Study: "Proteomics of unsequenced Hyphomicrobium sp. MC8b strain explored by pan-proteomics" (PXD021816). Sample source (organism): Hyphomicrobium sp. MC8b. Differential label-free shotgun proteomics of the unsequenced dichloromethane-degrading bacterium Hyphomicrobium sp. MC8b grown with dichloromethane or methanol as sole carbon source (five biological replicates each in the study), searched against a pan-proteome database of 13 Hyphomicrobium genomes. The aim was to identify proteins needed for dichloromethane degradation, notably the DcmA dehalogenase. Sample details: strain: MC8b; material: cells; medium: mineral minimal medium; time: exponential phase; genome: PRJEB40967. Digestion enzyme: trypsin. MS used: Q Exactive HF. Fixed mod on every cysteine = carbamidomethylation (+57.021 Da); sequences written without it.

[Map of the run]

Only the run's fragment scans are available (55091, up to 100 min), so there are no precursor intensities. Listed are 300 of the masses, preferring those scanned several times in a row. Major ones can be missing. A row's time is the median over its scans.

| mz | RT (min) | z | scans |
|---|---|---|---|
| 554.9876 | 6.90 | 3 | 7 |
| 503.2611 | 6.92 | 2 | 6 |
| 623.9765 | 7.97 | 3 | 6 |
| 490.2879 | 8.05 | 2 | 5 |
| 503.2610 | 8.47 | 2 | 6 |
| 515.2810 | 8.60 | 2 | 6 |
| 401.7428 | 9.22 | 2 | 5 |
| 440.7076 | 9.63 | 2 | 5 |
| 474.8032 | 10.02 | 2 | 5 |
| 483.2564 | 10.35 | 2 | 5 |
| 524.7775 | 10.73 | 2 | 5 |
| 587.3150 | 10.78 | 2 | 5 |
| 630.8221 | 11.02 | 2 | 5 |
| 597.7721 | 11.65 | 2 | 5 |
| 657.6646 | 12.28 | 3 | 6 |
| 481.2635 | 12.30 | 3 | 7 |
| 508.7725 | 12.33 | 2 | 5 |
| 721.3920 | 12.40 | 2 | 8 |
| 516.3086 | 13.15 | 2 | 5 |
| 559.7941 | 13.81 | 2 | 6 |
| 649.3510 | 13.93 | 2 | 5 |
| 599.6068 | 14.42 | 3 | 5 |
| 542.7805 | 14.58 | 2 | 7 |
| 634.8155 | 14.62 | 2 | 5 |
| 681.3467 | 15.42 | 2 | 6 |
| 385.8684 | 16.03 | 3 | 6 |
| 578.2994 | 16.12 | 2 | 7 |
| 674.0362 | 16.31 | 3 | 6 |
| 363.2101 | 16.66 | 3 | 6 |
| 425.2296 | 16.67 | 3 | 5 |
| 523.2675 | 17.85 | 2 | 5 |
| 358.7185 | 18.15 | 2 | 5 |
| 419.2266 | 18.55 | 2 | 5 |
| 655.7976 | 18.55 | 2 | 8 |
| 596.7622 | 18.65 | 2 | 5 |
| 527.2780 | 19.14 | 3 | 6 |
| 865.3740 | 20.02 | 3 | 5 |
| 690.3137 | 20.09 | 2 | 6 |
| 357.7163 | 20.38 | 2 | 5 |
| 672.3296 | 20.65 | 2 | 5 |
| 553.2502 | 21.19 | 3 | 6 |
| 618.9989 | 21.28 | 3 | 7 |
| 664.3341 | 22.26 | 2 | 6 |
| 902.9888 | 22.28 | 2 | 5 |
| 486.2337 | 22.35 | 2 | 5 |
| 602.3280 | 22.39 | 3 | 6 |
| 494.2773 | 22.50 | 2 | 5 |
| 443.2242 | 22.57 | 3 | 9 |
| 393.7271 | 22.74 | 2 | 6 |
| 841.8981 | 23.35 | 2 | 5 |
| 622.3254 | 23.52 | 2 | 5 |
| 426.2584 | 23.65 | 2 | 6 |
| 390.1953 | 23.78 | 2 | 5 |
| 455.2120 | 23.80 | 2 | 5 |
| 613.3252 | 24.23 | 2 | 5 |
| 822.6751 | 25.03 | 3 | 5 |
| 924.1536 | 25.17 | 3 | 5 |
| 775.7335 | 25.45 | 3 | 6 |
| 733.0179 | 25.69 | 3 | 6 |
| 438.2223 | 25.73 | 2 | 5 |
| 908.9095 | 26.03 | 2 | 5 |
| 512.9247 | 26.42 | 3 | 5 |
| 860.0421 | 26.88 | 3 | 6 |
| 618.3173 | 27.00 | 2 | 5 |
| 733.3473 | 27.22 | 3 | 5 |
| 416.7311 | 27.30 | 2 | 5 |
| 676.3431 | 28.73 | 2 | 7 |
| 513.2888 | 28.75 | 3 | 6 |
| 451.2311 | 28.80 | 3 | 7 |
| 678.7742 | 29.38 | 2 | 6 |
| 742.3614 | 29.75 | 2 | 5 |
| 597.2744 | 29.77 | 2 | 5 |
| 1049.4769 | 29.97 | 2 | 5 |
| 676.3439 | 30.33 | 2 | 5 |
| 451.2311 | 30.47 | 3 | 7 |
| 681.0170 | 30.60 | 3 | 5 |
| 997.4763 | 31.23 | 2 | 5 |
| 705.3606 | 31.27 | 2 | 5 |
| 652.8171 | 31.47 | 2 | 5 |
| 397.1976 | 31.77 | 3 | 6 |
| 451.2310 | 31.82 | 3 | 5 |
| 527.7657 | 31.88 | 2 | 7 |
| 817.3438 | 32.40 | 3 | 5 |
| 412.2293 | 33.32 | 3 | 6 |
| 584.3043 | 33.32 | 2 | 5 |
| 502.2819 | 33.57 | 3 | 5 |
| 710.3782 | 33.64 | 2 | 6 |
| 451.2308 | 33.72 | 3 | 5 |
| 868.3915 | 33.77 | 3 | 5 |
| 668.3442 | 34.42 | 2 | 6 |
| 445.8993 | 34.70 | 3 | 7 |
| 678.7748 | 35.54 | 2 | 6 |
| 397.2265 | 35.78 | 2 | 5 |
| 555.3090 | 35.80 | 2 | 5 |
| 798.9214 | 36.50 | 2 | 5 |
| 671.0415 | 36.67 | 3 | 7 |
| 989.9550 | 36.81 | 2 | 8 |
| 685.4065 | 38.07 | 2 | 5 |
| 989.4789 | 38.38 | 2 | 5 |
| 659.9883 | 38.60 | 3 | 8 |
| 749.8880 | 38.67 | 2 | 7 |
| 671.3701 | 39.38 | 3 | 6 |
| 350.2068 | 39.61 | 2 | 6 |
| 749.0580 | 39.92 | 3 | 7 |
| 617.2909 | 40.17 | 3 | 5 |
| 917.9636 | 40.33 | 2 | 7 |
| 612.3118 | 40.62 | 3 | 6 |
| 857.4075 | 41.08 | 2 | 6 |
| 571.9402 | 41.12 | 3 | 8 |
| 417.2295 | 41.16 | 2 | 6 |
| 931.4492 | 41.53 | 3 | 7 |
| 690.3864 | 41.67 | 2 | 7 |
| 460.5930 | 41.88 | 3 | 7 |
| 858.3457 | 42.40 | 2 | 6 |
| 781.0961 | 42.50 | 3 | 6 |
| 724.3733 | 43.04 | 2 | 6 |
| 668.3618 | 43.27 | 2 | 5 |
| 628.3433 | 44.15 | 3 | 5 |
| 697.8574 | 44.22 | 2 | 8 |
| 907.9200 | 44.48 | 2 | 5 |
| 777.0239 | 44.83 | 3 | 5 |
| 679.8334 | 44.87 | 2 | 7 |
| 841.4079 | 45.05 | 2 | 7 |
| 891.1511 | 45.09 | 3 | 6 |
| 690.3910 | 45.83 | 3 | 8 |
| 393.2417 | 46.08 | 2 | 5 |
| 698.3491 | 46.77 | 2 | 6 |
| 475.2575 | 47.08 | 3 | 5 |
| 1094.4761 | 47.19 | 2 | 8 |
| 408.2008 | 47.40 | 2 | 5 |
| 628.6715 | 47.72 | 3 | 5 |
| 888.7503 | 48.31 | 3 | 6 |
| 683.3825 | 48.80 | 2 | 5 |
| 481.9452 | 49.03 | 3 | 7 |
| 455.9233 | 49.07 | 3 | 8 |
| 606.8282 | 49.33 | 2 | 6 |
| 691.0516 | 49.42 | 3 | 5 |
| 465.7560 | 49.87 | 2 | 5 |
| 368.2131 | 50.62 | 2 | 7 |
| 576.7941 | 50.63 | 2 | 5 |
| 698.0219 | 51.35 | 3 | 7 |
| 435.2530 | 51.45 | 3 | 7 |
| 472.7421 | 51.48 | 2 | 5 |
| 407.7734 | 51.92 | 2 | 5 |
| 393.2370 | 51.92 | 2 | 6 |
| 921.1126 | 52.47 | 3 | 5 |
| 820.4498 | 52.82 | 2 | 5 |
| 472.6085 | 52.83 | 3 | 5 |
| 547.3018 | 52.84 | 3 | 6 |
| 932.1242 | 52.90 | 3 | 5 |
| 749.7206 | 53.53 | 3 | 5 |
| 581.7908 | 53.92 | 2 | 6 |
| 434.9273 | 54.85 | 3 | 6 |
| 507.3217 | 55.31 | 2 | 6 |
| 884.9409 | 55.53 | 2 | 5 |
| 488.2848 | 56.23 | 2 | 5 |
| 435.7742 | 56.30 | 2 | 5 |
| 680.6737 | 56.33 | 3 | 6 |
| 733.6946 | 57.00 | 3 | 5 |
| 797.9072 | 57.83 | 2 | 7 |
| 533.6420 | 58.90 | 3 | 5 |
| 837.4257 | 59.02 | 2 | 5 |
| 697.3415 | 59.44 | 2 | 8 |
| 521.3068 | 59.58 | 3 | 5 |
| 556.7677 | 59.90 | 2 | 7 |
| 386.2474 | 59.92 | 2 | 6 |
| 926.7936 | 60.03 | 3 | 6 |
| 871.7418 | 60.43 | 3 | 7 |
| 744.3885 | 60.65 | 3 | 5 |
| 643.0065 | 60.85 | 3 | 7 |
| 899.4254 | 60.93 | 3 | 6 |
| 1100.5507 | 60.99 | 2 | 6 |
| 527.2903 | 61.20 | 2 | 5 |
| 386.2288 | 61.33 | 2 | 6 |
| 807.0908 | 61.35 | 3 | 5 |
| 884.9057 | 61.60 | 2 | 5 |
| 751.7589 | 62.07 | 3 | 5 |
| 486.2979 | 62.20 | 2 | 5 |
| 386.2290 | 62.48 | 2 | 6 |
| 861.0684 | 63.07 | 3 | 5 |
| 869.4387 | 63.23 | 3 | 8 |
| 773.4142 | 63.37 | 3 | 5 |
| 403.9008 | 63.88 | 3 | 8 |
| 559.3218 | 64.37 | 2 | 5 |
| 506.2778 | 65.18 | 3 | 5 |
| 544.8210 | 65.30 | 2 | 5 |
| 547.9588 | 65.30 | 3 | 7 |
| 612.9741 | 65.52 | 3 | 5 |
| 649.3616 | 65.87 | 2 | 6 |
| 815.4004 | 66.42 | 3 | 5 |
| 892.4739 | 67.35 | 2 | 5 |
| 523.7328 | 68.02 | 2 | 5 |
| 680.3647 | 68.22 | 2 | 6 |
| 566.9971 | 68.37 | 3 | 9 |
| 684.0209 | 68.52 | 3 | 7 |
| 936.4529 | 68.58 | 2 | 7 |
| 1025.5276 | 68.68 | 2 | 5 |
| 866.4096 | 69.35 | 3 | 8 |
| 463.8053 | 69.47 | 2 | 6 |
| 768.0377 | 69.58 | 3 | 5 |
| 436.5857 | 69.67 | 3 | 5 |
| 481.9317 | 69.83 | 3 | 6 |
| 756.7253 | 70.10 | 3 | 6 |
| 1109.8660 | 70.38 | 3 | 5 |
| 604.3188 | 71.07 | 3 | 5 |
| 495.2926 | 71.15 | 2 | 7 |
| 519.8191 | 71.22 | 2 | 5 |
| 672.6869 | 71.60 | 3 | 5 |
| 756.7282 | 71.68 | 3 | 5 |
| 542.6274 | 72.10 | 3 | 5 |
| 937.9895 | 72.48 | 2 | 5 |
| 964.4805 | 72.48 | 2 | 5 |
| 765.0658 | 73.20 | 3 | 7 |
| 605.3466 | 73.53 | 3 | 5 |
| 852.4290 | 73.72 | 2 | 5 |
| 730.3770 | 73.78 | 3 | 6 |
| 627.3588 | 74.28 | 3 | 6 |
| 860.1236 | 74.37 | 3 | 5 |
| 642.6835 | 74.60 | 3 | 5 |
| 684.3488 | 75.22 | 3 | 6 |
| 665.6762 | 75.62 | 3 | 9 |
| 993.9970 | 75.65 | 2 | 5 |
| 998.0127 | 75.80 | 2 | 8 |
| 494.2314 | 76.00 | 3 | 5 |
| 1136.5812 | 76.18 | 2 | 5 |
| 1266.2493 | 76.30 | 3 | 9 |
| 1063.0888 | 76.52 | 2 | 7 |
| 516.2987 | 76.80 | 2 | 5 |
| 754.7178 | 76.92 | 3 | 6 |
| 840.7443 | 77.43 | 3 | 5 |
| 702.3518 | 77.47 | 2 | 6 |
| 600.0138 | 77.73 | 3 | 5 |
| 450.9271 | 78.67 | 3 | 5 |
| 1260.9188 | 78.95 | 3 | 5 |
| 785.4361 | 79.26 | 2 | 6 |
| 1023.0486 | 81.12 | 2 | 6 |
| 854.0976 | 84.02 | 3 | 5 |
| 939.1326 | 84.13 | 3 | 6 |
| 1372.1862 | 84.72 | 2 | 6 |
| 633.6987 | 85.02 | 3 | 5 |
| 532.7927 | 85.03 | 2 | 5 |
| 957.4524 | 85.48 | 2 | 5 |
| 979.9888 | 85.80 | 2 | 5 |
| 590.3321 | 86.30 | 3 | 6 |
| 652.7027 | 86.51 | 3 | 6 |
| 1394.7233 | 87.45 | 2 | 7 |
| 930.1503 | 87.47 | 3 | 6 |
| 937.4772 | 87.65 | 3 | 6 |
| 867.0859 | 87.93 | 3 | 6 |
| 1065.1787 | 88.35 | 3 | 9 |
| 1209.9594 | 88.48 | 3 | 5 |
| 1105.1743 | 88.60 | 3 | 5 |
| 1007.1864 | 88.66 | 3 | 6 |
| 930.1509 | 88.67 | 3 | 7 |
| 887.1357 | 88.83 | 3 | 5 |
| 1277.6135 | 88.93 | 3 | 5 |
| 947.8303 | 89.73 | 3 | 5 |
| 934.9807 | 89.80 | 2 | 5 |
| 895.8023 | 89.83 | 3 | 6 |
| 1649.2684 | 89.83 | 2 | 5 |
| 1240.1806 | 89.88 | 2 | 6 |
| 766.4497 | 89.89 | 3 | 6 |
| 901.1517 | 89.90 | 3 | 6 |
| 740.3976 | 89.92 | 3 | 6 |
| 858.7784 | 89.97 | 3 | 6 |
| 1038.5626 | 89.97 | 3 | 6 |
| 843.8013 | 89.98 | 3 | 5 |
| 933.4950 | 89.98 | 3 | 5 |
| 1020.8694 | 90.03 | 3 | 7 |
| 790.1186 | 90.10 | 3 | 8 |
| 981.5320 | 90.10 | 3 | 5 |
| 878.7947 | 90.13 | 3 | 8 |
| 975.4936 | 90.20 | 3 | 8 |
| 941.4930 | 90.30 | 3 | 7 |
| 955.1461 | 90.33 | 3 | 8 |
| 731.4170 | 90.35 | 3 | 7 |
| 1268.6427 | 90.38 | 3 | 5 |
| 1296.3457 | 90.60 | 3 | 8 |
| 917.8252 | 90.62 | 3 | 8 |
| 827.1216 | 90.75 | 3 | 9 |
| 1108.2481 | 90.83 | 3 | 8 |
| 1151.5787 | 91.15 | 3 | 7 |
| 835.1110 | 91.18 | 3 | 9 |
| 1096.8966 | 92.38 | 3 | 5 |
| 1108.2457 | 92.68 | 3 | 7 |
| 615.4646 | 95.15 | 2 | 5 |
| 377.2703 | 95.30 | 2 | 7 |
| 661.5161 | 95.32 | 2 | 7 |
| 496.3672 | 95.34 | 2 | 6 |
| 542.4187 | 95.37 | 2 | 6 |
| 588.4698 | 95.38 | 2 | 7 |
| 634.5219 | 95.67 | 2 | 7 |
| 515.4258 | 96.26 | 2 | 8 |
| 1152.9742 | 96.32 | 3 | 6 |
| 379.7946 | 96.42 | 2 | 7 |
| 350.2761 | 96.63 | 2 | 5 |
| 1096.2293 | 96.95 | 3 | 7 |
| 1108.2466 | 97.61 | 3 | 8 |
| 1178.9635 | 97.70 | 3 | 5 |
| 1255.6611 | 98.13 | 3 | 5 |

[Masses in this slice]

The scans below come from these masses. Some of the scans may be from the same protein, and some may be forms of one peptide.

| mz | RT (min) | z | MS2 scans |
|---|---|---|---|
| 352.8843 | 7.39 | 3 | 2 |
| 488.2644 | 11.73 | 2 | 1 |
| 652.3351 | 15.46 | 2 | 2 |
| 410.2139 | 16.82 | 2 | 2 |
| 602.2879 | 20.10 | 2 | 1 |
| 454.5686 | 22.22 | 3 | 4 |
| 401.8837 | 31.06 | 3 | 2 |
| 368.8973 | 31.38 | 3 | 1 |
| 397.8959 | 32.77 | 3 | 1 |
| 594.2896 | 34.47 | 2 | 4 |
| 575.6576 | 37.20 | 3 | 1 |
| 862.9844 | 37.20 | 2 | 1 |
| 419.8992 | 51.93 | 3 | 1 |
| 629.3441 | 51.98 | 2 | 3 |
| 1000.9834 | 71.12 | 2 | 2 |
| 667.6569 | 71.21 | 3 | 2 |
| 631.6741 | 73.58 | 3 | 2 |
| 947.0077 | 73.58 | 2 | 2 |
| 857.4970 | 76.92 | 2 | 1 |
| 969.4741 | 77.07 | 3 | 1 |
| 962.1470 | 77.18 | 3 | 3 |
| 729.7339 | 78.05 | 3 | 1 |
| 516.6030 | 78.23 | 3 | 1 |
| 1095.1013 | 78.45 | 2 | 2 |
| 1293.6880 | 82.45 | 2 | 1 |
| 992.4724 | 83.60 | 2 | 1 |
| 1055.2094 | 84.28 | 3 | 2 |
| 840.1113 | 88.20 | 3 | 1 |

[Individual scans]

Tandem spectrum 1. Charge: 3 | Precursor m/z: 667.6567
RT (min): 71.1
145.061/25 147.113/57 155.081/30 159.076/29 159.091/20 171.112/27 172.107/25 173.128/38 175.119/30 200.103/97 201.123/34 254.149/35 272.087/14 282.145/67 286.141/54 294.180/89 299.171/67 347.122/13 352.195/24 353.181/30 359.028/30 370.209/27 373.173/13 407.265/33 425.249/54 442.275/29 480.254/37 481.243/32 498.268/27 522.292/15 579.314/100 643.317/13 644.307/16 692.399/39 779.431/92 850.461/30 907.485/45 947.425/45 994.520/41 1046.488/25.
What it could be:
- QAVAQYGSSDSGASLGDIFK | 0.99
From: a variant or close relative of 30S ribosomal protein S1 (SAMN04488557_0384, A0A1I7MV01, Hyphomicrobium facile)
Peak assignments: int. GS 145.061, y1 147.113, int. AS 159.076, int. AV 171.112, a2 172.107, int. SL-CO 173.128, b2 200.103, int. SL 201.123, b3-NH3 282.145, int. LGD 286.141, y2 294.180, b3 299.171, int. GSSD 347.122, b4-H2O 352.195, b4-NH3 353.181, b4 370.209, int. SLGD 373.173, y3 407.265, b5-H2O 480.254, b5-NH3 481.243, b5 498.268, y4 522.292, y5 579.314, b6-H2O 643.317, b6-NH3 644.307, y6 692.399, y7 779.431, y8 850.461, y9 907.485, y10 994.520

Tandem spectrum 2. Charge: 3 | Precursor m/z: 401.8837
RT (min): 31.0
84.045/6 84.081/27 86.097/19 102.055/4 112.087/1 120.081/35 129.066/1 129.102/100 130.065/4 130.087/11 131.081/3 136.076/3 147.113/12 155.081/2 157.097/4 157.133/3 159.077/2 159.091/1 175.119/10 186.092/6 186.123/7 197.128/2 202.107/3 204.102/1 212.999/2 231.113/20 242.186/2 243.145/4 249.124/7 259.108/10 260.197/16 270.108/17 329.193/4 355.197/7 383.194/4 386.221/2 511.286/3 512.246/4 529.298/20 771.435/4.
What it could be:
- EFGVGGKPGDLK | 0.90
From: 30S ribosomal protein S1 (SAMN04488557_0384, A0A1I7MV01, Hyphomicrobium facile)
Peak assignments: imm(E-H2O) 84.045, imm(K-NH3) 84.081, imm(L/I) 86.097, a1 102.055, imm(F) 120.081, y1-H2O 129.102, y1-NH3 130.087, y1 147.113, y2-H2O 242.186, int. GGK 243.145, a2 249.124, b2-H2O 259.108, y2 260.197, int. PGD 270.108, int. PGDL 383.194, y8^2 386.221, y5-H2O 511.286, y5 529.298, y8 771.435

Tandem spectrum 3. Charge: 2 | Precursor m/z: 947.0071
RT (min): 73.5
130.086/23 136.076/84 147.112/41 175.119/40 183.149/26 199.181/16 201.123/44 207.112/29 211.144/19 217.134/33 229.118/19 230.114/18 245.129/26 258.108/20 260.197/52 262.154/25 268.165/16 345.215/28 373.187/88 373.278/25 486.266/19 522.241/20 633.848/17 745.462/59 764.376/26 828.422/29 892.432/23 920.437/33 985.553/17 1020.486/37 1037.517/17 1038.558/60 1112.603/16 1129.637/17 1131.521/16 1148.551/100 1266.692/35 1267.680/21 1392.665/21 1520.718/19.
What it could be:
- DIGPLMHQQQPFQILK | 0.99
From: 30S ribosomal protein S1 (SAMN04488557_0384, A0A1I7MV01, Hyphomicrobium facile)
Peak assignments: y1-NH3 130.086, y1 147.112, int. PL-CO 183.149, a2 201.123, int. PL 211.144, int. PF-CO 217.134, b2 229.118, int. PF 245.129, y2 260.197, int. IGP 268.165, int. QPF 373.187, y3 373.278, int. PFQI 486.266, int. HQQQ 522.241, y10^2 633.848, y6 745.462, b7 764.376, b8 892.432, b9 1020.486, y9-NH3 1112.603, y9 1129.637, b10-NH3 1131.521, b10 1148.551, y10 1266.692, b12 1392.665, b13 1520.718

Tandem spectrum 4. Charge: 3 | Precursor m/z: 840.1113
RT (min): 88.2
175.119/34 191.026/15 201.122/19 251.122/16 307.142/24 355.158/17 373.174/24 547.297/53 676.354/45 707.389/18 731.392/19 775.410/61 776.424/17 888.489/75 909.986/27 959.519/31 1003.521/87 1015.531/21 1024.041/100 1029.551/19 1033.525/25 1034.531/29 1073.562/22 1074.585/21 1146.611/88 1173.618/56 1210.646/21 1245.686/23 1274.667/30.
What it could be:
- VGDTVEVYLERVENALGEAVLSR | 0.90
From: 30S ribosomal protein S1 (SAMN04488557_0384, A0A1I7MV01, Hyphomicrobium facile)
Peak assignments: y1 175.119, b4-H2O 355.158, b4 373.174, y13^2 707.389, y7 731.392, y16^2 909.986, y17^2 959.519, y18-NH3^2 1015.531, y18^2 1024.041, y10 1029.551, y19^2 1073.562
Looks chimeric with: LQVEHPVTELVTGIDLVEQMIR, charge 3, m/z 840.46; its peaks: y4 547.297, y6 775.410, y7 888.489, y8 1003.521, b9 1033.525, b10 1146.611, y10 1173.618, b11 1245.686, y11 1274.667

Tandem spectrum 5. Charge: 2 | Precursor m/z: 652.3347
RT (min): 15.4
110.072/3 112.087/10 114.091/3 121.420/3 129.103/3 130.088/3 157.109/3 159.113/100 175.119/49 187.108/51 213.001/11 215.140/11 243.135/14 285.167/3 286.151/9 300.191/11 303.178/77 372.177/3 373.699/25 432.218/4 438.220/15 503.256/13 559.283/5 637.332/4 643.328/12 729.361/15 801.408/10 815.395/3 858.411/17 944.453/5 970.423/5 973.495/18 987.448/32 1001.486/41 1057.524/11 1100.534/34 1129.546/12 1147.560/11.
What it could be:
- SVLEESRAEQR | 0.99
From: 30S ribosomal protein S1 (SAMN04488557_0384, A0A1I7MV01, Hyphomicrobium facile)
Peak assignments: imm(R-NH3) 112.087, y1-H2O 157.109, a2 159.113, y1 175.119, b2 187.108, int. LE-CO 215.140, int. LE 243.135, y2-H2O 285.167, y2-NH3 286.151, b3 300.191, y2 303.178, int. LEE 372.177, y6^2 373.699, y3 432.218, y7^2 438.220, y4 503.256, y9^2 559.283, p-H2O^2 643.328, y6-NH3 729.361, b7 801.408, y7-NH3 858.411, a9 973.495, y8-NH3 987.448, b9 1001.486, y9-NH3 1100.534, b10 1129.546

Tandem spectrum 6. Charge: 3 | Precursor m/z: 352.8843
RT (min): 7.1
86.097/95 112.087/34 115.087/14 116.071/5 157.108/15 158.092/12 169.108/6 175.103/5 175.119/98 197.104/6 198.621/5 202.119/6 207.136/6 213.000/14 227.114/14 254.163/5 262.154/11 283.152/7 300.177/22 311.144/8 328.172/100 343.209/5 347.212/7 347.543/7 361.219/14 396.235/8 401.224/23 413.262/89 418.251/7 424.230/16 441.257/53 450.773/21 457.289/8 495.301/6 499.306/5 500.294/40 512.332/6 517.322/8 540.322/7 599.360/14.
What it could be:
- RGNIVVSRR | 0.99
From: 30S ribosomal protein S1 (SAMN04488557_0384, A0A1I7MV01, Hyphomicrobium facile)
Peak assignments: imm(L/I) 86.097, imm(R-NH3) 112.087, y1-H2O 157.108, y1-NH3 158.092, y1 175.119, b2-NH3 197.104, b5-NH3^2 262.154, a3 300.177, b3-NH3 311.144, b3 328.172, int. VSR 343.209, p-NH3^3 347.212, y3-NH3 401.224, y7-H2O^2 413.262, y3 418.251, b4-NH3 424.230, b4 441.257, y8^2 450.773, y4-H2O 499.306, y4-NH3 500.294, a5 512.332, y4 517.322, b5 540.322, y5-NH3 599.360

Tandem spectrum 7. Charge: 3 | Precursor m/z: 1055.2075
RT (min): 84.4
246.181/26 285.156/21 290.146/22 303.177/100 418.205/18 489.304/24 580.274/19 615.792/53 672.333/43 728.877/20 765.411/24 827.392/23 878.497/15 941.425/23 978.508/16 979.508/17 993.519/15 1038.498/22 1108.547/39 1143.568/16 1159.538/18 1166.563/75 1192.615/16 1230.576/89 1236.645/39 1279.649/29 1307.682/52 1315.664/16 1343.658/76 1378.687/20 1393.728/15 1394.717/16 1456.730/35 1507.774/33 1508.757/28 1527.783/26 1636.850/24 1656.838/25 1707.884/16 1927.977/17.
What it could be:
- ELNPSREDFAALLAESLAKDDLFEGSVVK | 0.98
From: a variant or close relative of 30S ribosomal protein S1 (SAMN04488557_0384, A0A1I7MV01, Hyphomicrobium facile)
Peak assignments: y2 246.181, y5 489.304, b10^2 580.274, b11^2 615.792, b12^2 672.333, b13^2 728.877, y7 765.411, y8 878.497, b8 941.425, y9 993.519, y10 1108.547, b21^2 1143.568, b10 1159.538, b11 1230.576, y11 1236.645, y12 1307.682, a12 1315.664, b12 1343.658, b13 1456.730, b14 1527.783, y15 1636.850, b15 1656.838, y16 1707.884, b18 1927.977

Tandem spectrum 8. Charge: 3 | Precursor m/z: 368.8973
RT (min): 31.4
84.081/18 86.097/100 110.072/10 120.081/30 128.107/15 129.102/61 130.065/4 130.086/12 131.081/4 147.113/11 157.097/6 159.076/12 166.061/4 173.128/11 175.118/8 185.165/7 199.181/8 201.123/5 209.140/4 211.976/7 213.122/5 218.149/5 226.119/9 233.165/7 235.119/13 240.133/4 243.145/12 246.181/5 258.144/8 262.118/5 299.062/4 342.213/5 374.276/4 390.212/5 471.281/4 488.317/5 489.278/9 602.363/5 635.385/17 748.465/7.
What it could be:
- VTGVIFNKVK | 0.99
From: 30S ribosomal protein S1 (SAMN04488557_0384, A0A1I7MV01, Hyphomicrobium facile)
Peak assignments: imm(K-NH3) 84.081, imm(L/I) 86.097, imm(F) 120.081, y1-H2O 129.102, y1-NH3 130.086, int. TG-CO 131.081, y1 147.113, int. GV 157.097, int. TG 159.076, a2 173.128, b2 201.123, b3-H2O 240.133, int. NK 243.145, y2 246.181, b3 258.144, int. FN 262.118, int. NKV 342.213, y3 374.276, int. FNK 390.212, y4 488.317, int. FNKV 489.278, y5 635.385, y6 748.465

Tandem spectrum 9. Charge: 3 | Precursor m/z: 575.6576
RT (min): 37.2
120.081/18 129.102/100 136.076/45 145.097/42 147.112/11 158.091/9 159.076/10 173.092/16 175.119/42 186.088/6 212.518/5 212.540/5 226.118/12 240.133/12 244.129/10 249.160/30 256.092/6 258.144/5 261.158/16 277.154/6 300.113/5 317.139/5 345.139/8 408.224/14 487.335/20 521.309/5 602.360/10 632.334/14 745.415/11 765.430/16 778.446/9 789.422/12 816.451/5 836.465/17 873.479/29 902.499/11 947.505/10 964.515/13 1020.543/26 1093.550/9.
What it could be:
- LYEKGEKVTGVIFNK | 0.90
From: 30S ribosomal protein S1 (SAMN04488557_0384, A0A1I7MV01, Hyphomicrobium facile)
Peak assignments: imm(F) 120.081, y1-H2O 129.102, imm(Y) 136.076, y1 147.112, int. VTG-H2O 240.133, y2-NH3 244.129, a2 249.160, int. VTG 258.144, y2 261.158, b2 277.154, y3 408.224, y4 521.309, y7 778.446, b8 947.505
Looks chimeric with: TADSANAEQAYDALKR, charge 3, m/z 575.28; its peaks: b2 173.092, y1 175.119, y4 487.335, y5 602.360, y7 836.465, y8 964.515

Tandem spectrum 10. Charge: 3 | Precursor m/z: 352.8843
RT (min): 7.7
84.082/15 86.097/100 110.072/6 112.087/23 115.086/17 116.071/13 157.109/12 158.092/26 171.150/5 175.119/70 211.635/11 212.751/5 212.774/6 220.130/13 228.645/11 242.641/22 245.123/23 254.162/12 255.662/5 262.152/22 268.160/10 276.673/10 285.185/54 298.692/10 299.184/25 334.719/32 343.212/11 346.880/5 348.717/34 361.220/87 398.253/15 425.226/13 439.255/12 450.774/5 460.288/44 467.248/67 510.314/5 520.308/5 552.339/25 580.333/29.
What it could be:
- RRGNIVVSR | 0.99
From: 30S ribosomal protein S1 (SAMN04488557_0384, A0A1I7MV01, Hyphomicrobium facile)
Peak assignments: imm(L/I) 86.097, imm(R-NH3) 112.087, b2^2 157.109, y1-NH3 158.092, y1 175.119, b4^2 242.641, y2-NH3 245.123, y2 262.152, b5^2 299.184, y3-H2O 343.212, p-H2O^3 346.880, b6^2 348.717, y3 361.220, b7^2 398.253, y8^2 450.774, y4 460.288, b4-NH3 467.248, b5-NH3 580.333

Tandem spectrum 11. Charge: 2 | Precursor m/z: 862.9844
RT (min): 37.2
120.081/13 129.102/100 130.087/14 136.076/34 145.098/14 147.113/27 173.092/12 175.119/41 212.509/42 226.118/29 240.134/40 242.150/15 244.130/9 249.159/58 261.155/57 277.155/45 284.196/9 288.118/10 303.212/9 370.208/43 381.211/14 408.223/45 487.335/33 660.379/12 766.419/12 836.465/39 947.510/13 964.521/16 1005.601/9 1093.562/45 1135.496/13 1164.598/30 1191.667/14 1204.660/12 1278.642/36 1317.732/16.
The same neutral mass as scan 9, in a different charge state and at about the same time. Shared peaks include that scan's b2, b8, y1, y2 and y3.
What it could be:
- LYEKGEKVTGVIFNK | 0.99
From: 30S ribosomal protein S1 (SAMN04488557_0384, A0A1I7MV01, Hyphomicrobium facile)
Peak assignments: imm(F) 120.081, y1-H2O 129.102, y1-NH3 130.087, imm(Y) 136.076, y1 147.113, y2-NH3 244.130, a2 249.159, y2 261.155, b2 277.155, y7-NH3^2 381.211, y3 408.223, y12^2 660.379, b8 947.510, y9 1005.601, y11 1191.667, b11 1204.660, b12 1317.732
Looks chimeric with: TADSANAEQAYDALKR, charge 2, m/z 862.42; its peaks: b2 173.092, y1 175.119, b3 288.118, y2 303.212, y4 487.335, y8 964.521, y9 1093.562, y10 1164.598, y11 1278.642

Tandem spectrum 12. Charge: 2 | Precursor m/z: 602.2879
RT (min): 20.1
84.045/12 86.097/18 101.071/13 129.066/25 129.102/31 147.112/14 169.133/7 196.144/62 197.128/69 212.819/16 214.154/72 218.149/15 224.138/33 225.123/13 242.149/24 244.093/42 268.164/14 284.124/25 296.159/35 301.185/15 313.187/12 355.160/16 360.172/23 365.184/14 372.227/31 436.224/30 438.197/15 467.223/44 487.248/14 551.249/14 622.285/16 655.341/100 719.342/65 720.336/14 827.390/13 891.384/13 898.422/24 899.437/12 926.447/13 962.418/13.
What it could be:
- QLAGDPADAM(ox)AK | 0.99
From: a variant or close relative of 30S ribosomal protein S1 (SAMN04488557_0384, A0A1I7MV01, Hyphomicrobium facile)
Peak assignments: imm(Q-NH3) 84.045, imm(L/I) 86.097, a1 101.071, int. AG 129.066, y1-H2O 129.102, y1 147.112, a2 214.154, y2 218.149, b2-H2O 224.138, b2-NH3 225.123, b2 242.149, int. AGD 244.093, int. DPA 284.124, b3-NH3 296.159, y3-CH4SO 301.185, b3 313.187, int. PADA 355.160, y7^2 360.172, y3 365.184, y4 436.224, b5-H2O 467.223, y5-CH4SO 487.248, y5 551.249, y6 622.285, y7-CH4SO 655.341, y7 719.342, y9-CH4SO 827.390, y9 891.384, y10-CH4SO 898.422, y10 962.418

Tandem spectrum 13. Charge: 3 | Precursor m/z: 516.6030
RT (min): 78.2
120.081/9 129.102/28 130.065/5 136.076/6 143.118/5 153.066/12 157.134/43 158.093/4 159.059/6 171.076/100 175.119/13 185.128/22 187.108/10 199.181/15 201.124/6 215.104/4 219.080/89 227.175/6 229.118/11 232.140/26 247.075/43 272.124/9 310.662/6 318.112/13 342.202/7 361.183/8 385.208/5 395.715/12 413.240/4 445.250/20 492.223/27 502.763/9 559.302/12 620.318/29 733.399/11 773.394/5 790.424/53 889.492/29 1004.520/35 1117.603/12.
What it could be:
- DMAIIDVGLKMEGR | 0.99
From: 30S ribosomal protein S1 (SAMN04488557_0384, A0A1I7MV01, Hyphomicrobium facile)
Peak assignments: int. AI-CO 157.134, y1-NH3 158.093, y1 175.119, int. AI 185.128, int. DV-CO 187.108, int. II-CO 199.181, int. ID-CO 201.124, int. DV 215.104, a2 219.080, int. II 227.175, int. ID 229.118, y2 232.140, b2 247.075, int. DVG 272.124, y5^2 310.662, b3 318.112, int. IID 342.202, y3 361.183, int. IDVG 385.208, y7^2 395.715, int. AIID 413.240, y8^2 445.250, y4 492.223, y9^2 502.763, y10^2 559.302, y5 620.318, y6 733.399, y7-NH3 773.394, y7 790.424, y8 889.492, y9 1004.520, y10 1117.603

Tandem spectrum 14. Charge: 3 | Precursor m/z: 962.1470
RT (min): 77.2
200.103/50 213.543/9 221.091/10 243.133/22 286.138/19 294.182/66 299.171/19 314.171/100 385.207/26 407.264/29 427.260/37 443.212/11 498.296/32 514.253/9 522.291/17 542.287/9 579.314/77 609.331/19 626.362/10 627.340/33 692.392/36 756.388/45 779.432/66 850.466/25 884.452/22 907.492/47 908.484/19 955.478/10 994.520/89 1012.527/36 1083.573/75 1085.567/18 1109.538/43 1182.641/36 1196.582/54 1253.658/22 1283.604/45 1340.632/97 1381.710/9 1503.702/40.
Against scan 1, the neutral mass is about 883.47 Da heavier. Shared peaks include scan 1's y3, y4, y5, y6, y7, y8, y9 and y10. Shifted by that mass: that scan's b2 to 1083.573 (b10 here), b3 to 1182.641 (b11 here), b4 to 1253.658 (b12 here), b5 to 1381.710 (b13 here).
What it could be:
- ALELAEEKQAVAQYGSSDSGASLGDIFK | 0.99
From: a variant or close relative of 30S ribosomal protein S1 (SAMN04488557_0384, A0A1I7MV01, Hyphomicrobium facile)
Peak assignments: int. QA 200.103, int. YG 221.091, int. LE 243.133, int. LGD 286.138, y2 294.182, int. QAV 299.171, b3 314.171, y3 407.264, b4 427.260, int. ELAE 443.212, b5 498.296, y4 522.291, b10^2 542.287, y5 579.314, b6-H2O 609.331, b6 627.340, y6 692.392, b7 756.388, y7 779.432, y8 850.466, y9 907.492, y10 994.520, b9 1012.527, b10 1083.573, y11 1109.538, b11 1182.641, y12 1196.582, b12 1253.658, y13 1283.604, y14 1340.632, b13 1381.710, y15 1503.702

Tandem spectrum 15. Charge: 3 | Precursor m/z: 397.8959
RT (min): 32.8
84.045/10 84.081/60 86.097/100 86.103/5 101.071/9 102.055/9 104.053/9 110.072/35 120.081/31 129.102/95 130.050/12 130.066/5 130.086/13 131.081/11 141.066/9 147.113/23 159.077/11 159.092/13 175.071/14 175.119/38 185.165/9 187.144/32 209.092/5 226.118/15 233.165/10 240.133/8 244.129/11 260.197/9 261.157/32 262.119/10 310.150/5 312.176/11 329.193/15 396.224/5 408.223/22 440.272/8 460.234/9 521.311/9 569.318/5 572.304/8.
Against scan 9, the neutral mass is about 533.29 Da lighter. The peaks in common include that scan's y1, y2, y3 and y4.
What it could be:
- GEKVTGVIFNK | 0.99
From: 30S ribosomal protein S1 (SAMN04488557_0384, A0A1I7MV01, Hyphomicrobium facile)
Peak assignments: imm(E-H2O) 84.045, imm(K-NH3) 84.081, imm(L/I) 86.097, imm(E) 102.055, imm(F) 120.081, y1-H2O 129.102, y1-NH3 130.086, y2^2 131.081, y1 147.113, a2 159.077, y2-NH3 244.129, y2 261.157, b4-H2O 396.224, y3 408.223, y4 521.311, b6 572.304

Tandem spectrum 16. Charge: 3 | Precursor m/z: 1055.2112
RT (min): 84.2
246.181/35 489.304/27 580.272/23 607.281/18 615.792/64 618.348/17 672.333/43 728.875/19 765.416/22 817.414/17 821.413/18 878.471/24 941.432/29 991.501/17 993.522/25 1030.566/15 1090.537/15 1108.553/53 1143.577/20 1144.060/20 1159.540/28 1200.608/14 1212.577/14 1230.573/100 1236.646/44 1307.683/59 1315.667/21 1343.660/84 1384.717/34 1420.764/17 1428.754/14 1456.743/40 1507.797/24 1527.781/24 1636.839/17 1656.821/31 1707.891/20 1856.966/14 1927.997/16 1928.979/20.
Same precursor as scan 7 and at about the same time. Recurring here: scan 7's y5, y7, y9, y10, y11, y12, y15 and y16.
What it could be:
- ELNPSREDFAALLAESLAKDDLFEGSVVK | 0.99
From: a variant or close relative of 30S ribosomal protein S1 (SAMN04488557_0384, A0A1I7MV01, Hyphomicrobium facile)
Peak assignments: y2 246.181, y5 489.304, b10^2 580.272, b11-NH3^2 607.281, b11^2 615.792, y6 618.348, b12^2 672.333, b13^2 728.875, y7 765.416, b8 941.432, y9 993.522, y10-H2O 1090.537, y10 1108.553, b21^2 1143.577, b10 1159.540, b11 1230.573, y11 1236.646, y12 1307.683, a12 1315.667, b12 1343.660, y13 1420.764, a13 1428.754, b13 1456.743, y14 1507.797, b14 1527.781, y15 1636.839, b15 1656.821, y16 1707.891

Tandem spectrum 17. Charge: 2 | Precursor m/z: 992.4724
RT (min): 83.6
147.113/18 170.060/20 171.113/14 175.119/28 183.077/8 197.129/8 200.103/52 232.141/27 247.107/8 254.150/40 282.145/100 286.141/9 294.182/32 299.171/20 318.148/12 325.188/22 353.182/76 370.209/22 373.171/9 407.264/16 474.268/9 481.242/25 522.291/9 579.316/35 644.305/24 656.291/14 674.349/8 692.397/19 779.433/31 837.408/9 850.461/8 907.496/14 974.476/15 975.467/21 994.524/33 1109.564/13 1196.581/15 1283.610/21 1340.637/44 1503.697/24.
Compared with scan 1, this peptide measures about 17.02 Da lighter. Recurring here: that scan's y3, y4, y5, y6, y7, y8, y9 and y10. Moved by the same mass: that scan's b3 to 282.145, b4 to 353.182, b5 to 481.242.
What it could be:
- (pyro)-QAVAQYGSSDSGASLGDIFK | 0.99
From: a variant or close relative of 30S ribosomal protein S1 (SAMN04488557_0384, A0A1I7MV01, Hyphomicrobium facile)
Peak assignments: y1 147.113, int. AV 171.113, b2 183.077, int. AQ 200.103, a3 254.150, b3 282.145, int. LGD 286.141, y2 294.182, int. VAQ 299.171, a4 325.188, b4 353.182, int. AVAQ 370.209, int. SLGD 373.171, y3 407.264, b5 481.242, y4 522.291, y5 579.316, b6 644.305, y6 692.397, y7 779.433, y8 850.461, y9 907.496, y10 994.524, y12 1196.581, y13 1283.610, y14 1340.637, y15 1503.697

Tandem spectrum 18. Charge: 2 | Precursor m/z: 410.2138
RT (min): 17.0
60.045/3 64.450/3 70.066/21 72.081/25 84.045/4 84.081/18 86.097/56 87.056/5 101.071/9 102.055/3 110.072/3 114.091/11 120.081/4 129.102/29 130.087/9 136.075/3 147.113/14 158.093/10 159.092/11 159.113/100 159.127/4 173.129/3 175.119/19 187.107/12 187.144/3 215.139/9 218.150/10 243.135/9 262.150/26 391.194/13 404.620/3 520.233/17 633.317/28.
What it could be:
- SVLEESR | 0.90
From: 30S ribosomal protein S1 (SAMN04488557_0384, A0A1I7MV01, Hyphomicrobium facile)
Peak assignments: a1 60.045, imm(V) 72.081, imm(E-H2O) 84.045, imm(L/I) 86.097, imm(E) 102.055, y1-NH3 158.093, a2 159.113, y1 175.119, b2 187.107, int. LE-CO 215.139, int. LE 243.135, y2 262.150, y3 391.194, y4 520.233, y5 633.317

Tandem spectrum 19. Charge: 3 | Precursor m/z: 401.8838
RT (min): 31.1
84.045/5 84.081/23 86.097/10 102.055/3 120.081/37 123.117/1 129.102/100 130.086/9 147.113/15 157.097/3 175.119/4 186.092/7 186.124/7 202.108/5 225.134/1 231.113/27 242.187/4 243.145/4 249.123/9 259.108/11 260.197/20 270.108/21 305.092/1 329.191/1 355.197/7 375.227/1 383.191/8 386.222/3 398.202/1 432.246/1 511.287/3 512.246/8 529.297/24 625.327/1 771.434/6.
Same precursor as scan 2 and at about the same time. The peaks in common include scan 2's y1, y2, y5, y8 and y8^2.
What it could be:
- EFGVGGKPGDLK | 0.98
From: 30S ribosomal protein S1 (SAMN04488557_0384, A0A1I7MV01, Hyphomicrobium facile)
Peak assignments: imm(E-H2O) 84.045, imm(K-NH3) 84.081, imm(L/I) 86.097, a1 102.055, imm(F) 120.081, y1-H2O 129.102, y1-NH3 130.086, y1 147.113, y2-H2O 242.187, int. GGK 243.145, a2 249.123, b2-H2O 259.108, y2 260.197, int. PGD 270.108, y3 375.227, int. PGDL 383.191, y8^2 386.222, int. KPGD 398.202, y4 432.246, y5-H2O 511.287, y5 529.297, y8 771.434

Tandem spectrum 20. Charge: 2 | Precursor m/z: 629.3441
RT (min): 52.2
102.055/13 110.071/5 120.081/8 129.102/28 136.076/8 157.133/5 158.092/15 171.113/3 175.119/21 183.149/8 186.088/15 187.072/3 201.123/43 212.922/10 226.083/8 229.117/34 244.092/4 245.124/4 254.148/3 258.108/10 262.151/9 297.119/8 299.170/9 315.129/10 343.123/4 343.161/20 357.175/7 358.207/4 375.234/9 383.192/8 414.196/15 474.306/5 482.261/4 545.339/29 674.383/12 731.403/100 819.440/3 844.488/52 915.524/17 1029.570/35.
Against scan 4, this peptide measures about 1260.64 Da lighter. Recurring here: scan 4's y1, y7 and y10.
What it could be:
- VENALGEAVLSR | 0.99
From: 30S ribosomal protein S1 (SAMN04488557_0384, A0A1I7MV01, Hyphomicrobium facile)
Peak assignments: imm(E) 102.055, y1-NH3 158.092, int. LG 171.113, y1 175.119, int. NA 186.088, int. GE 187.072, a2 201.123, int. EN-H2O 226.083, b2 229.117, int. EN 244.092, y2-NH3 245.124, int. GEA 258.108, y2 262.151, int. ENA-H2O 297.119, int. NAL 299.170, int. ENA 315.129, b3 343.161, int. GEAV 357.175, y3-NH3 358.207, y3 375.234, b4 414.196, y4 474.306, y5 545.339, y6 674.383, y7 731.403, y8 844.488, y9 915.524, y10 1029.570

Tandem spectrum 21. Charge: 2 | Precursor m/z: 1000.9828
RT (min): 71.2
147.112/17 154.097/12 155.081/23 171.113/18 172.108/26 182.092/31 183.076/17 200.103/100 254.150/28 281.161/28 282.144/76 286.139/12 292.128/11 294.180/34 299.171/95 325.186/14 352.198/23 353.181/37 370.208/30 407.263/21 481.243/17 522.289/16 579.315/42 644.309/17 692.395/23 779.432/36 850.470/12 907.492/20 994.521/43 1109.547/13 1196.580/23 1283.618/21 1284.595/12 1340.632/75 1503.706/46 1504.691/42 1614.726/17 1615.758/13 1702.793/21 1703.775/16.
Same neutral mass as scan 1, in a different charge state and at about the same time. Recurring here: that scan's y3, y4, y5, y6, y7, y8, y9 and y10.
What it could be:
- QAVAQYGSSDSGASLGDIFK | 0.99
From: a variant or close relative of 30S ribosomal protein S1 (SAMN04488557_0384, A0A1I7MV01, Hyphomicrobium facile)
Peak assignments: y1 147.112, int. AV 171.113, a2 172.108, b2-H2O 182.092, b2-NH3 183.076, b2 200.103, b3-H2O 281.161, b3-NH3 282.144, int. LGD 286.139, int. QY 292.128, y2 294.180, b3 299.171, b4-H2O 352.198, b4-NH3 353.181, b4 370.208, y3 407.263, b5-NH3 481.243, y4 522.289, y5 579.315, b6-NH3 644.309, y6 692.395, y7 779.432, y8 850.470, y9 907.492, y10 994.521, y11 1109.547, y12 1196.580, y13 1283.618, y14 1340.632, y15 1503.706, y16-NH3 1614.726, y17 1702.793

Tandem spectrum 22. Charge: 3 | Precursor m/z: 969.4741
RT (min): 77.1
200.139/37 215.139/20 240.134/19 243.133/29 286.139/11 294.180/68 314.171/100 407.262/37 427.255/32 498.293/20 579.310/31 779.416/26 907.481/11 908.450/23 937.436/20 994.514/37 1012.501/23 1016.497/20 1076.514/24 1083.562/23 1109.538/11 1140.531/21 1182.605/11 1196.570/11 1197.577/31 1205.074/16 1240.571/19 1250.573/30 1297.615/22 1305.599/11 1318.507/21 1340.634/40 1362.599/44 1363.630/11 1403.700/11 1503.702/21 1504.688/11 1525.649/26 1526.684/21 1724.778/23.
Relative to scan 14, this peptide measures about 21.98 Da heavier. Recurring here: that scan's b5, b10, y2, y3, y5, y7, y9 and y10. Shifted by that mass: that scan's y13 to 1305.599, y14 to 1362.599.
What it could be:
- ALELAEEKQAVAQYGSSDSGASLGDIFK + a sodium ion in place of a proton (+21.982 Da) (site open) | 0.90
From: a variant or close relative of 30S ribosomal protein S1 (SAMN04488557_0384, A0A1I7MV01, Hyphomicrobium facile)
Peak assignments: int. LE-CO 215.139, int. LE 243.133, int. LGD 286.139, y2 294.180, b3 314.171, y3 407.262, b4 427.255, b5 498.293, y5 579.310, y7 779.416, y9 907.481, y10 994.514, b10 1083.562, y22^2 1140.531, y23-NH3^2 1196.570, y23^2 1205.074, y24^2 1240.571, b25^2 1250.573, y13 1305.599, y14 1362.599, y15 1525.649, y17 1724.778

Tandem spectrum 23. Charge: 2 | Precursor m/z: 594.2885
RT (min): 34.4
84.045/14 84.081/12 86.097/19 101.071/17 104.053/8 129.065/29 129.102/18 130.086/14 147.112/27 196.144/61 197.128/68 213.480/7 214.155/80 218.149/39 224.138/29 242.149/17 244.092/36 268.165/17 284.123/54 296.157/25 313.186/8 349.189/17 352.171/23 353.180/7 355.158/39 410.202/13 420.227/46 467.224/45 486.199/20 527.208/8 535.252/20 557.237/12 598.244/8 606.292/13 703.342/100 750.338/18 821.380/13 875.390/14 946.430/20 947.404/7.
Against scan 12, this peptide measures about 16.00 Da lighter. The peaks in common include scan 12's b2, b3, y1 and y2. Moved by the same mass: that scan's y3 to 349.189, y4 to 420.227, y5 to 535.252, y6 to 606.292, y7 to 703.342.
What it could be:
- QLAGDPADAMAK | 0.99
From: a variant or close relative of 30S ribosomal protein S1 (SAMN04488557_0384, A0A1I7MV01, Hyphomicrobium facile)
Peak assignments: imm(Q-NH3) 84.045, imm(K-NH3) 84.081, imm(L/I) 86.097, a1 101.071, imm(M) 104.053, int. AG 129.065, y1-H2O 129.102, y1-NH3 130.086, y1 147.112, a2 214.155, y2 218.149, b2-H2O 224.138, b2 242.149, int. AGD 244.092, int. DPA 284.123, b3-NH3 296.157, b3 313.186, y3 349.189, y7^2 352.171, b4-NH3 353.180, int. PADA 355.158, y4 420.227, b5-H2O 467.224, int. PADAM 486.199, y5 535.252, int. PADAMA 557.237, y6 606.292, y7 703.342, b8-H2O 750.338, b9-H2O 821.380, y9 875.390, y10 946.430

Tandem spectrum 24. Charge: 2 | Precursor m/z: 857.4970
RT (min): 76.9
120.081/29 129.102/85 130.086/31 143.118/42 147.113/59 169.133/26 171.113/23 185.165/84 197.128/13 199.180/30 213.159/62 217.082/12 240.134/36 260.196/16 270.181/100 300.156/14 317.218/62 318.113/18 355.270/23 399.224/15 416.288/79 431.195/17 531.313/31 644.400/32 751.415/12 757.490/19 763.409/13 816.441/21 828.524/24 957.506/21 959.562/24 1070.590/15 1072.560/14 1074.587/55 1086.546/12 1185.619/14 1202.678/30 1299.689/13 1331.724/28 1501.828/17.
What it could be:
- IVGIEKDMAIIDVGLK | 0.99
From: 30S ribosomal protein S1 (SAMN04488557_0384, A0A1I7MV01, Hyphomicrobium facile)
Peak assignments: y1-H2O 129.102, y1-NH3 130.086, int. GI-CO 143.118, y1 147.113, int. GI 171.113, a2 185.165, b2 213.159, y2 260.196, b3 270.181, int. GIE 300.156, y3 317.218, int. DMA 318.113, int. VGIE 399.224, y4 416.288, int. DMAI 431.195, y5 531.313, y6 644.400, y14^2 751.415, y8 828.524, b9 957.506, y9 959.562, b10 1070.590, y10 1074.587, y11 1202.678, y12 1331.724, y14 1501.828

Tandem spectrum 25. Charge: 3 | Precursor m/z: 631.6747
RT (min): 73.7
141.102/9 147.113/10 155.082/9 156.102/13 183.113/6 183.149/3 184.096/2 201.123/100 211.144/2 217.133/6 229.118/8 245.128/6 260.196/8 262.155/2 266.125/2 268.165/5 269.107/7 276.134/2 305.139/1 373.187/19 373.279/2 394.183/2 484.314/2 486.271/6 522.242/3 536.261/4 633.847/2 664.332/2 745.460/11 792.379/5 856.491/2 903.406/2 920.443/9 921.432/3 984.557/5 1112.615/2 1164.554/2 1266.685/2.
The same neutral mass as scan 3, at another charge and at about the same time. The peaks in common include that scan's b2, y1, y2, y3, y6, y10 and y10^2.
What it could be:
- DIGPLMHQQQPFQILK | 0.90
From: 30S ribosomal protein S1 (SAMN04488557_0384, A0A1I7MV01, Hyphomicrobium facile)
Peak assignments: y1 147.113, int. GP 155.082, int. PL-CO 183.149, a2 201.123, int. PL 211.144, int. PF-CO 217.133, b2 229.118, int. PF 245.128, y2 260.196, int. HQ 266.125, int. IGP 268.165, int. MH 269.107, int. FQ 276.134, int. QPF 373.187, y3 373.279, int. HQQ 394.183, y4-NH3 484.314, int. PFQI 486.271, int. HQQQ 522.242, y10^2 633.847, y6 745.460, y7-NH3 856.491, y8-NH3 984.557, y9-NH3 1112.615, y10 1266.685

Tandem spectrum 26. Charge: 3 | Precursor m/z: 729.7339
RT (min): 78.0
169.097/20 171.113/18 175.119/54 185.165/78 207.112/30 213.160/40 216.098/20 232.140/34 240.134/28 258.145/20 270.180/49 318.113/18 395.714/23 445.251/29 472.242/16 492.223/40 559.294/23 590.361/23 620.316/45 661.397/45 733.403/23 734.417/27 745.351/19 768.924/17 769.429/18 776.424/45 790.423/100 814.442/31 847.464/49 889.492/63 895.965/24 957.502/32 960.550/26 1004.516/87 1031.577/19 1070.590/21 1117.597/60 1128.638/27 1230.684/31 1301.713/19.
Against scan 24, the neutral mass is about 473.20 Da heavier. The peaks in common include scan 24's b2, b3, b9 and b10. Shifted by that mass: scan 24's y1 to 620.316 (y5 here), y2 to 733.403 (y6 here), y3 to 790.423 (y7 here), y4 to 889.492 (y8 here), y5 to 1004.516 (y9 here).
What it could be:
- IVGIEKDMAIIDVGLKMEGR | 0.99
From: 30S ribosomal protein S1 (SAMN04488557_0384, A0A1I7MV01, Hyphomicrobium facile)
Peak assignments: int. GI 171.113, y1 175.119, a2 185.165, b2 213.160, y2 232.140, int. EK-H2O 240.134, int. EK 258.145, b3 270.180, int. DMA 318.113, y7^2 395.714, y8^2 445.251, y4 492.223, y5 620.316, y6 733.403, y7 790.423, y8 889.492, b9 957.502, y9 1004.516, b10 1070.590, y10 1117.597, y11 1230.684, y12 1301.713

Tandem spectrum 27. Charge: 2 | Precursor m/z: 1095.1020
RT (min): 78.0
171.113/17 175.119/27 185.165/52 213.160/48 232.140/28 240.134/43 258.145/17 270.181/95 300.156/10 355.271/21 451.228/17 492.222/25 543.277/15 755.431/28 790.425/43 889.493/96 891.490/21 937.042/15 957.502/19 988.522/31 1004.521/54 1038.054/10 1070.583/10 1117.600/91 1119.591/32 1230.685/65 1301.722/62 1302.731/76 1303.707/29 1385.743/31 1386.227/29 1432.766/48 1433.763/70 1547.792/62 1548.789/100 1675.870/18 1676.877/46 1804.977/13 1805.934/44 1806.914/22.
What it could be:
- IVGIEKDMAIIDVGLKMEGR as its M+2 isotope | 0.99
From: 30S ribosomal protein S1 (SAMN04488557_0384, A0A1I7MV01, Hyphomicrobium facile)
Peak assignments: int. GI 171.113, y1 175.119, a2 185.165, b2 213.160, y2 232.140, int. EK-H2O 240.134, int. EK 258.145, b3 270.181, int. GIE 300.156, y4 492.222, b7 755.431, y7 790.425, y8 889.493, b9 957.502, y9 1004.521, b10 1070.583, y10 1117.600, y11 1230.685, y12 1301.722, y12 13C 1302.731, y13 1432.766, y13 13C 1433.763, y14 1547.792, y14 13C 1548.789, y15 1675.870, y15 13C 1676.877

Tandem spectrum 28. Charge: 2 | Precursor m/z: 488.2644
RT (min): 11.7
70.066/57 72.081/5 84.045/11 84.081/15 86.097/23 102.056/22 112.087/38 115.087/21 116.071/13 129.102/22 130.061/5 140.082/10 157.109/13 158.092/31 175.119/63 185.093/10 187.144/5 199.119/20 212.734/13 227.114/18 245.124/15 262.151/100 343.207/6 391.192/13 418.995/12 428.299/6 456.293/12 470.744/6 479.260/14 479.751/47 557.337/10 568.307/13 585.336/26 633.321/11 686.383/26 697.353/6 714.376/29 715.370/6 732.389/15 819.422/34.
Relative to scan 18, this peptide measures about 156.10 Da heavier. The peaks in common include that scan's y1, y2, y3 and y5. Moved by the same mass: that scan's b2 to 343.207 (b3 here).
What it could be:
- RSVLEESR | 0.99
From: 30S ribosomal protein S1 (SAMN04488557_0384, A0A1I7MV01, Hyphomicrobium facile)
Peak assignments: imm(V) 72.081, imm(E-H2O) 84.045, imm(L/I) 86.097, imm(E) 102.056, imm(R-NH3) 112.087, y1-H2O 157.109, y1-NH3 158.092, y1 175.119, b2-NH3 227.114, y2-NH3 245.124, y2 262.151, b3 343.207, y3 391.192, a4 428.299, b4 456.293, p-H2O^2 479.260, p-NH3^2 479.751, a5 557.337, b5-NH3 568.307, b5 585.336, y5 633.321, a6 686.383, b6-NH3 697.353, b6 714.376, y6 732.389, y7 819.422

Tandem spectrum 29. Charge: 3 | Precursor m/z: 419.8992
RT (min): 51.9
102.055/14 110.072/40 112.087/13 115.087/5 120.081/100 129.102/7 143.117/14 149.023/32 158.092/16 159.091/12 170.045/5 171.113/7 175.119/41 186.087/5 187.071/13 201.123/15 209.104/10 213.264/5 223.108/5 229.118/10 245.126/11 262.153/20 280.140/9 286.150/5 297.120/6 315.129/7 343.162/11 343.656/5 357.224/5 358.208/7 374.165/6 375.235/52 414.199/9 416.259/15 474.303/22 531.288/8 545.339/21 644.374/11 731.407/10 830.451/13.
The same neutral mass as scan 20, in a different charge state and at about the same time. The peaks in common include scan 20's b3, b4, y1, y2, y3, y4, y5 and y7.
What it could be:
- VENALGEAVLSR | 0.99
From: 30S ribosomal protein S1 (SAMN04488557_0384, A0A1I7MV01, Hyphomicrobium facile)
Peak assignments: imm(E) 102.055, imm(R-NH3) 112.087, int. LG-CO 143.117, y1-NH3 158.092, int. LG 171.113, y1 175.119, int. NA 186.087, int. GE 187.071, a2 201.123, b2 229.118, y2-NH3 245.126, y2 262.153, int. ENA-H2O 297.120, int. ENA 315.129, b3 343.162, y3-H2O 357.224, y3-NH3 358.208, y3 375.235, b4 414.199, y4 474.303, y5 545.339, y7 731.407

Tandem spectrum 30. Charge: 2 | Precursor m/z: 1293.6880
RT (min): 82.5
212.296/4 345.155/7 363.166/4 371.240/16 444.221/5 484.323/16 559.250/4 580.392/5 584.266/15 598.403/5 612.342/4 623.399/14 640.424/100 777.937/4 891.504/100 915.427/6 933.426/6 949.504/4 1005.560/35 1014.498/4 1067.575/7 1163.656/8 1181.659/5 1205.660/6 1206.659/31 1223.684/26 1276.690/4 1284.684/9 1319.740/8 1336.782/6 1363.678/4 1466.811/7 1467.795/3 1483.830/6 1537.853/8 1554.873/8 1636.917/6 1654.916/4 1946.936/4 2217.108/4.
What it could be:
- GGFTVDLDGAVAFLPGSQVDIRPVR | 0.90
From: 30S ribosomal protein S1 (SAMN04488557_0384, A0A1I7MV01, Hyphomicrobium facile)
Peak assignments: b4-H2O 345.155, b4 363.166, y3 371.240, b5-H2O 444.221, b6-H2O 559.250, int. PGSQVD 584.266, y5-NH3 623.399, y5 640.424, y14^2 777.937, y17^2 891.504, b10-H2O 915.427, b10 933.426, y19^2 1005.560, y11-NH3 1206.659, y11 1223.684, p-H2O^2 1284.684, y12-NH3 1319.740, b14 1363.678, y13-NH3 1466.811, y13 1483.830, y14-NH3 1537.853, y14 1554.873, y15-NH3 1636.917, b20 1946.936

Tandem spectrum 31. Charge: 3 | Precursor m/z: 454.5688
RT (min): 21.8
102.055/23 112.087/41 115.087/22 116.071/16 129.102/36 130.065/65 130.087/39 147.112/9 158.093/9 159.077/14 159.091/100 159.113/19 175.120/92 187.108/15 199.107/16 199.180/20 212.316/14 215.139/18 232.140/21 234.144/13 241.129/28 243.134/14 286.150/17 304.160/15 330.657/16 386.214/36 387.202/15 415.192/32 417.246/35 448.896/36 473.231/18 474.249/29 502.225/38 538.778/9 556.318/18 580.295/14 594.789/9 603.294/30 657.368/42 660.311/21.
What it could be:
- REESWTRLER | 0.99
From: 30S ribosomal protein S1 (SAMN04488557_0384, A0A1I7MV01, Hyphomicrobium facile)
Peak assignments: imm(E) 102.055, imm(R-NH3) 112.087, y1-NH3 158.093, imm(W) 159.091, y1 175.120, int. LE-CO 215.139, int. LE 243.134, b2 286.150, y2 304.160, a3 387.202, b3 415.192, y3 417.246, p-NH3^3 448.896, b7^2 473.231, y7^2 474.249, b4 502.225, y8^2 538.778, y4-NH3 556.318, y9-NH3^2 594.789, y9^2 603.294, y5-NH3 657.368

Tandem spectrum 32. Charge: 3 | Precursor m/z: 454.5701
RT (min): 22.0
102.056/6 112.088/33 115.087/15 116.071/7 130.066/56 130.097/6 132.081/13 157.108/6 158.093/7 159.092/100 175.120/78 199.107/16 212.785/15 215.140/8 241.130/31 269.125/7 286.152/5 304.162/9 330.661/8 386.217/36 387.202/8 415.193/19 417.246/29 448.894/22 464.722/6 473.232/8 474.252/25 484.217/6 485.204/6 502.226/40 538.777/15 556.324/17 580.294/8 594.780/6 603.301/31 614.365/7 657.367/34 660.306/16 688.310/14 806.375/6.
The same precursor as scan 31 and at about the same time. The peaks in common include scan 31's b4, b7^2, y1, y2, y3, y7^2, y8^2 and y9^2.
What it could be:
- REESWTRLER | 0.99
From: 30S ribosomal protein S1 (SAMN04488557_0384, A0A1I7MV01, Hyphomicrobium facile)
Peak assignments: imm(E) 102.056, imm(R-NH3) 112.088, y1-H2O 157.108, y1-NH3 158.093, imm(W) 159.092, y1 175.120, b2-NH3 269.125, b2 286.152, y2 304.162, a3 387.202, b3 415.193, y3 417.246, p-NH3^3 448.894, b7-NH3^2 464.722, b7^2 473.232, y7^2 474.252, b4-H2O 484.217, b4-NH3 485.204, b4 502.226, y8^2 538.777, y4-NH3 556.324, y9-NH3^2 594.780, y9^2 603.301, y5-NH3 657.367, b5 688.310

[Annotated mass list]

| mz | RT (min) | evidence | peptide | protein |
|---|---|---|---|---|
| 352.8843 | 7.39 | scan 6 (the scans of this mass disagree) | RGNIVVSRR | 30S ribosomal protein S1 (A0A1I7MV01) |
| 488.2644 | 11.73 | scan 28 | RSVLEESR | 30S ribosomal protein S1 (A0A1I7MV01) |
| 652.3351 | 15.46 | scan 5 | SVLEESRAEQR | 30S ribosomal protein S1 (A0A1I7MV01) |
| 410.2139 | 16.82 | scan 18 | SVLEESR | 30S ribosomal protein S1 (A0A1I7MV01) |
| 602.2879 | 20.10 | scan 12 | QLAGDPADAM(ox)AK | a variant or close relative of 30S ribosomal protein S1 (A0A1I7MV01) |
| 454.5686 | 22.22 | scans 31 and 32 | REESWTRLER | 30S ribosomal protein S1 (A0A1I7MV01) |
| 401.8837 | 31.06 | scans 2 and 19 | EFGVGGKPGDLK | 30S ribosomal protein S1 (A0A1I7MV01) |
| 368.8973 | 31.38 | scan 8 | VTGVIFNKVK | 30S ribosomal protein S1 (A0A1I7MV01) |
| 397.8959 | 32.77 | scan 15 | GEKVTGVIFNK | 30S ribosomal protein S1 (A0A1I7MV01) |
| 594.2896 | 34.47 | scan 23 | QLAGDPADAMAK | a variant or close relative of 30S ribosomal protein S1 (A0A1I7MV01) |
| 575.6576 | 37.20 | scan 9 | LYEKGEKVTGVIFNK | 30S ribosomal protein S1 (A0A1I7MV01) |
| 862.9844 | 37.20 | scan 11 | LYEKGEKVTGVIFNK | 30S ribosomal protein S1 (A0A1I7MV01) |
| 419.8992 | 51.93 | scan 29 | VENALGEAVLSR | 30S ribosomal protein S1 (A0A1I7MV01) |
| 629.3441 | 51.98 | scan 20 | VENALGEAVLSR | 30S ribosomal protein S1 (A0A1I7MV01) |
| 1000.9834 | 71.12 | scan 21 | QAVAQYGSSDSGASLGDIFK | a variant or close relative of 30S ribosomal protein S1 (A0A1I7MV01) |
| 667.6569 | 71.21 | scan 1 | QAVAQYGSSDSGASLGDIFK | a variant or close relative of 30S ribosomal protein S1 (A0A1I7MV01) |
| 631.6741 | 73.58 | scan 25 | DIGPLMHQQQPFQILK | 30S ribosomal protein S1 (A0A1I7MV01) |
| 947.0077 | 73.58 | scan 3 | DIGPLMHQQQPFQILK | 30S ribosomal protein S1 (A0A1I7MV01) |
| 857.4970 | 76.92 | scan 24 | IVGIEKDMAIIDVGLK | 30S ribosomal protein S1 (A0A1I7MV01) |
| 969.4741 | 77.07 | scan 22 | ALELAEEKQAVAQYGSSDSGASLGDIFK with a sodium ion in place of a proton (+21.982 Da); the site is not settled | a variant or close relative of 30S ribosomal protein S1 (A0A1I7MV01) |
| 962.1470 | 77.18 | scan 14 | ALELAEEKQAVAQYGSSDSGASLGDIFK | a variant or close relative of 30S ribosomal protein S1 (A0A1I7MV01) |
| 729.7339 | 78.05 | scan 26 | IVGIEKDMAIIDVGLKMEGR | 30S ribosomal protein S1 (A0A1I7MV01) |
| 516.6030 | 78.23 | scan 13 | DMAIIDVGLKMEGR | 30S ribosomal protein S1 (A0A1I7MV01) |
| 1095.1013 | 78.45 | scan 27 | IVGIEKDMAIIDVGLKMEGR as its M+2 isotope | 30S ribosomal protein S1 (A0A1I7MV01) |
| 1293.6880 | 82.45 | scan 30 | GGFTVDLDGAVAFLPGSQVDIRPVR | 30S ribosomal protein S1 (A0A1I7MV01) |
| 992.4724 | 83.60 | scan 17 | (pyro)-QAVAQYGSSDSGASLGDIFK | a variant or close relative of 30S ribosomal protein S1 (A0A1I7MV01) |
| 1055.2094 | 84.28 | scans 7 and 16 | ELNPSREDFAALLAESLAKDDLFEGSVVK | a variant or close relative of 30S ribosomal protein S1 (A0A1I7MV01) |
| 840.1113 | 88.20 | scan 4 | VGDTVEVYLERVENALGEAVLSR | 30S ribosomal protein S1 (A0A1I7MV01) |

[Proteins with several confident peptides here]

- Scans 1, 2, 3, 4, 5, 6, 7, 8, 9, 10, 11, 12, 13, 14, 15, 16, 17, 18, 19, 20, 21, 22, 23, 24, 25, 26, 27, 28, 29, 30, 31 and 32: 21 peptides of 30S ribosomal protein S1 (SAMN04488557_0384, A0A1I7MV01, Hyphomicrobium facile) or of its close relatives.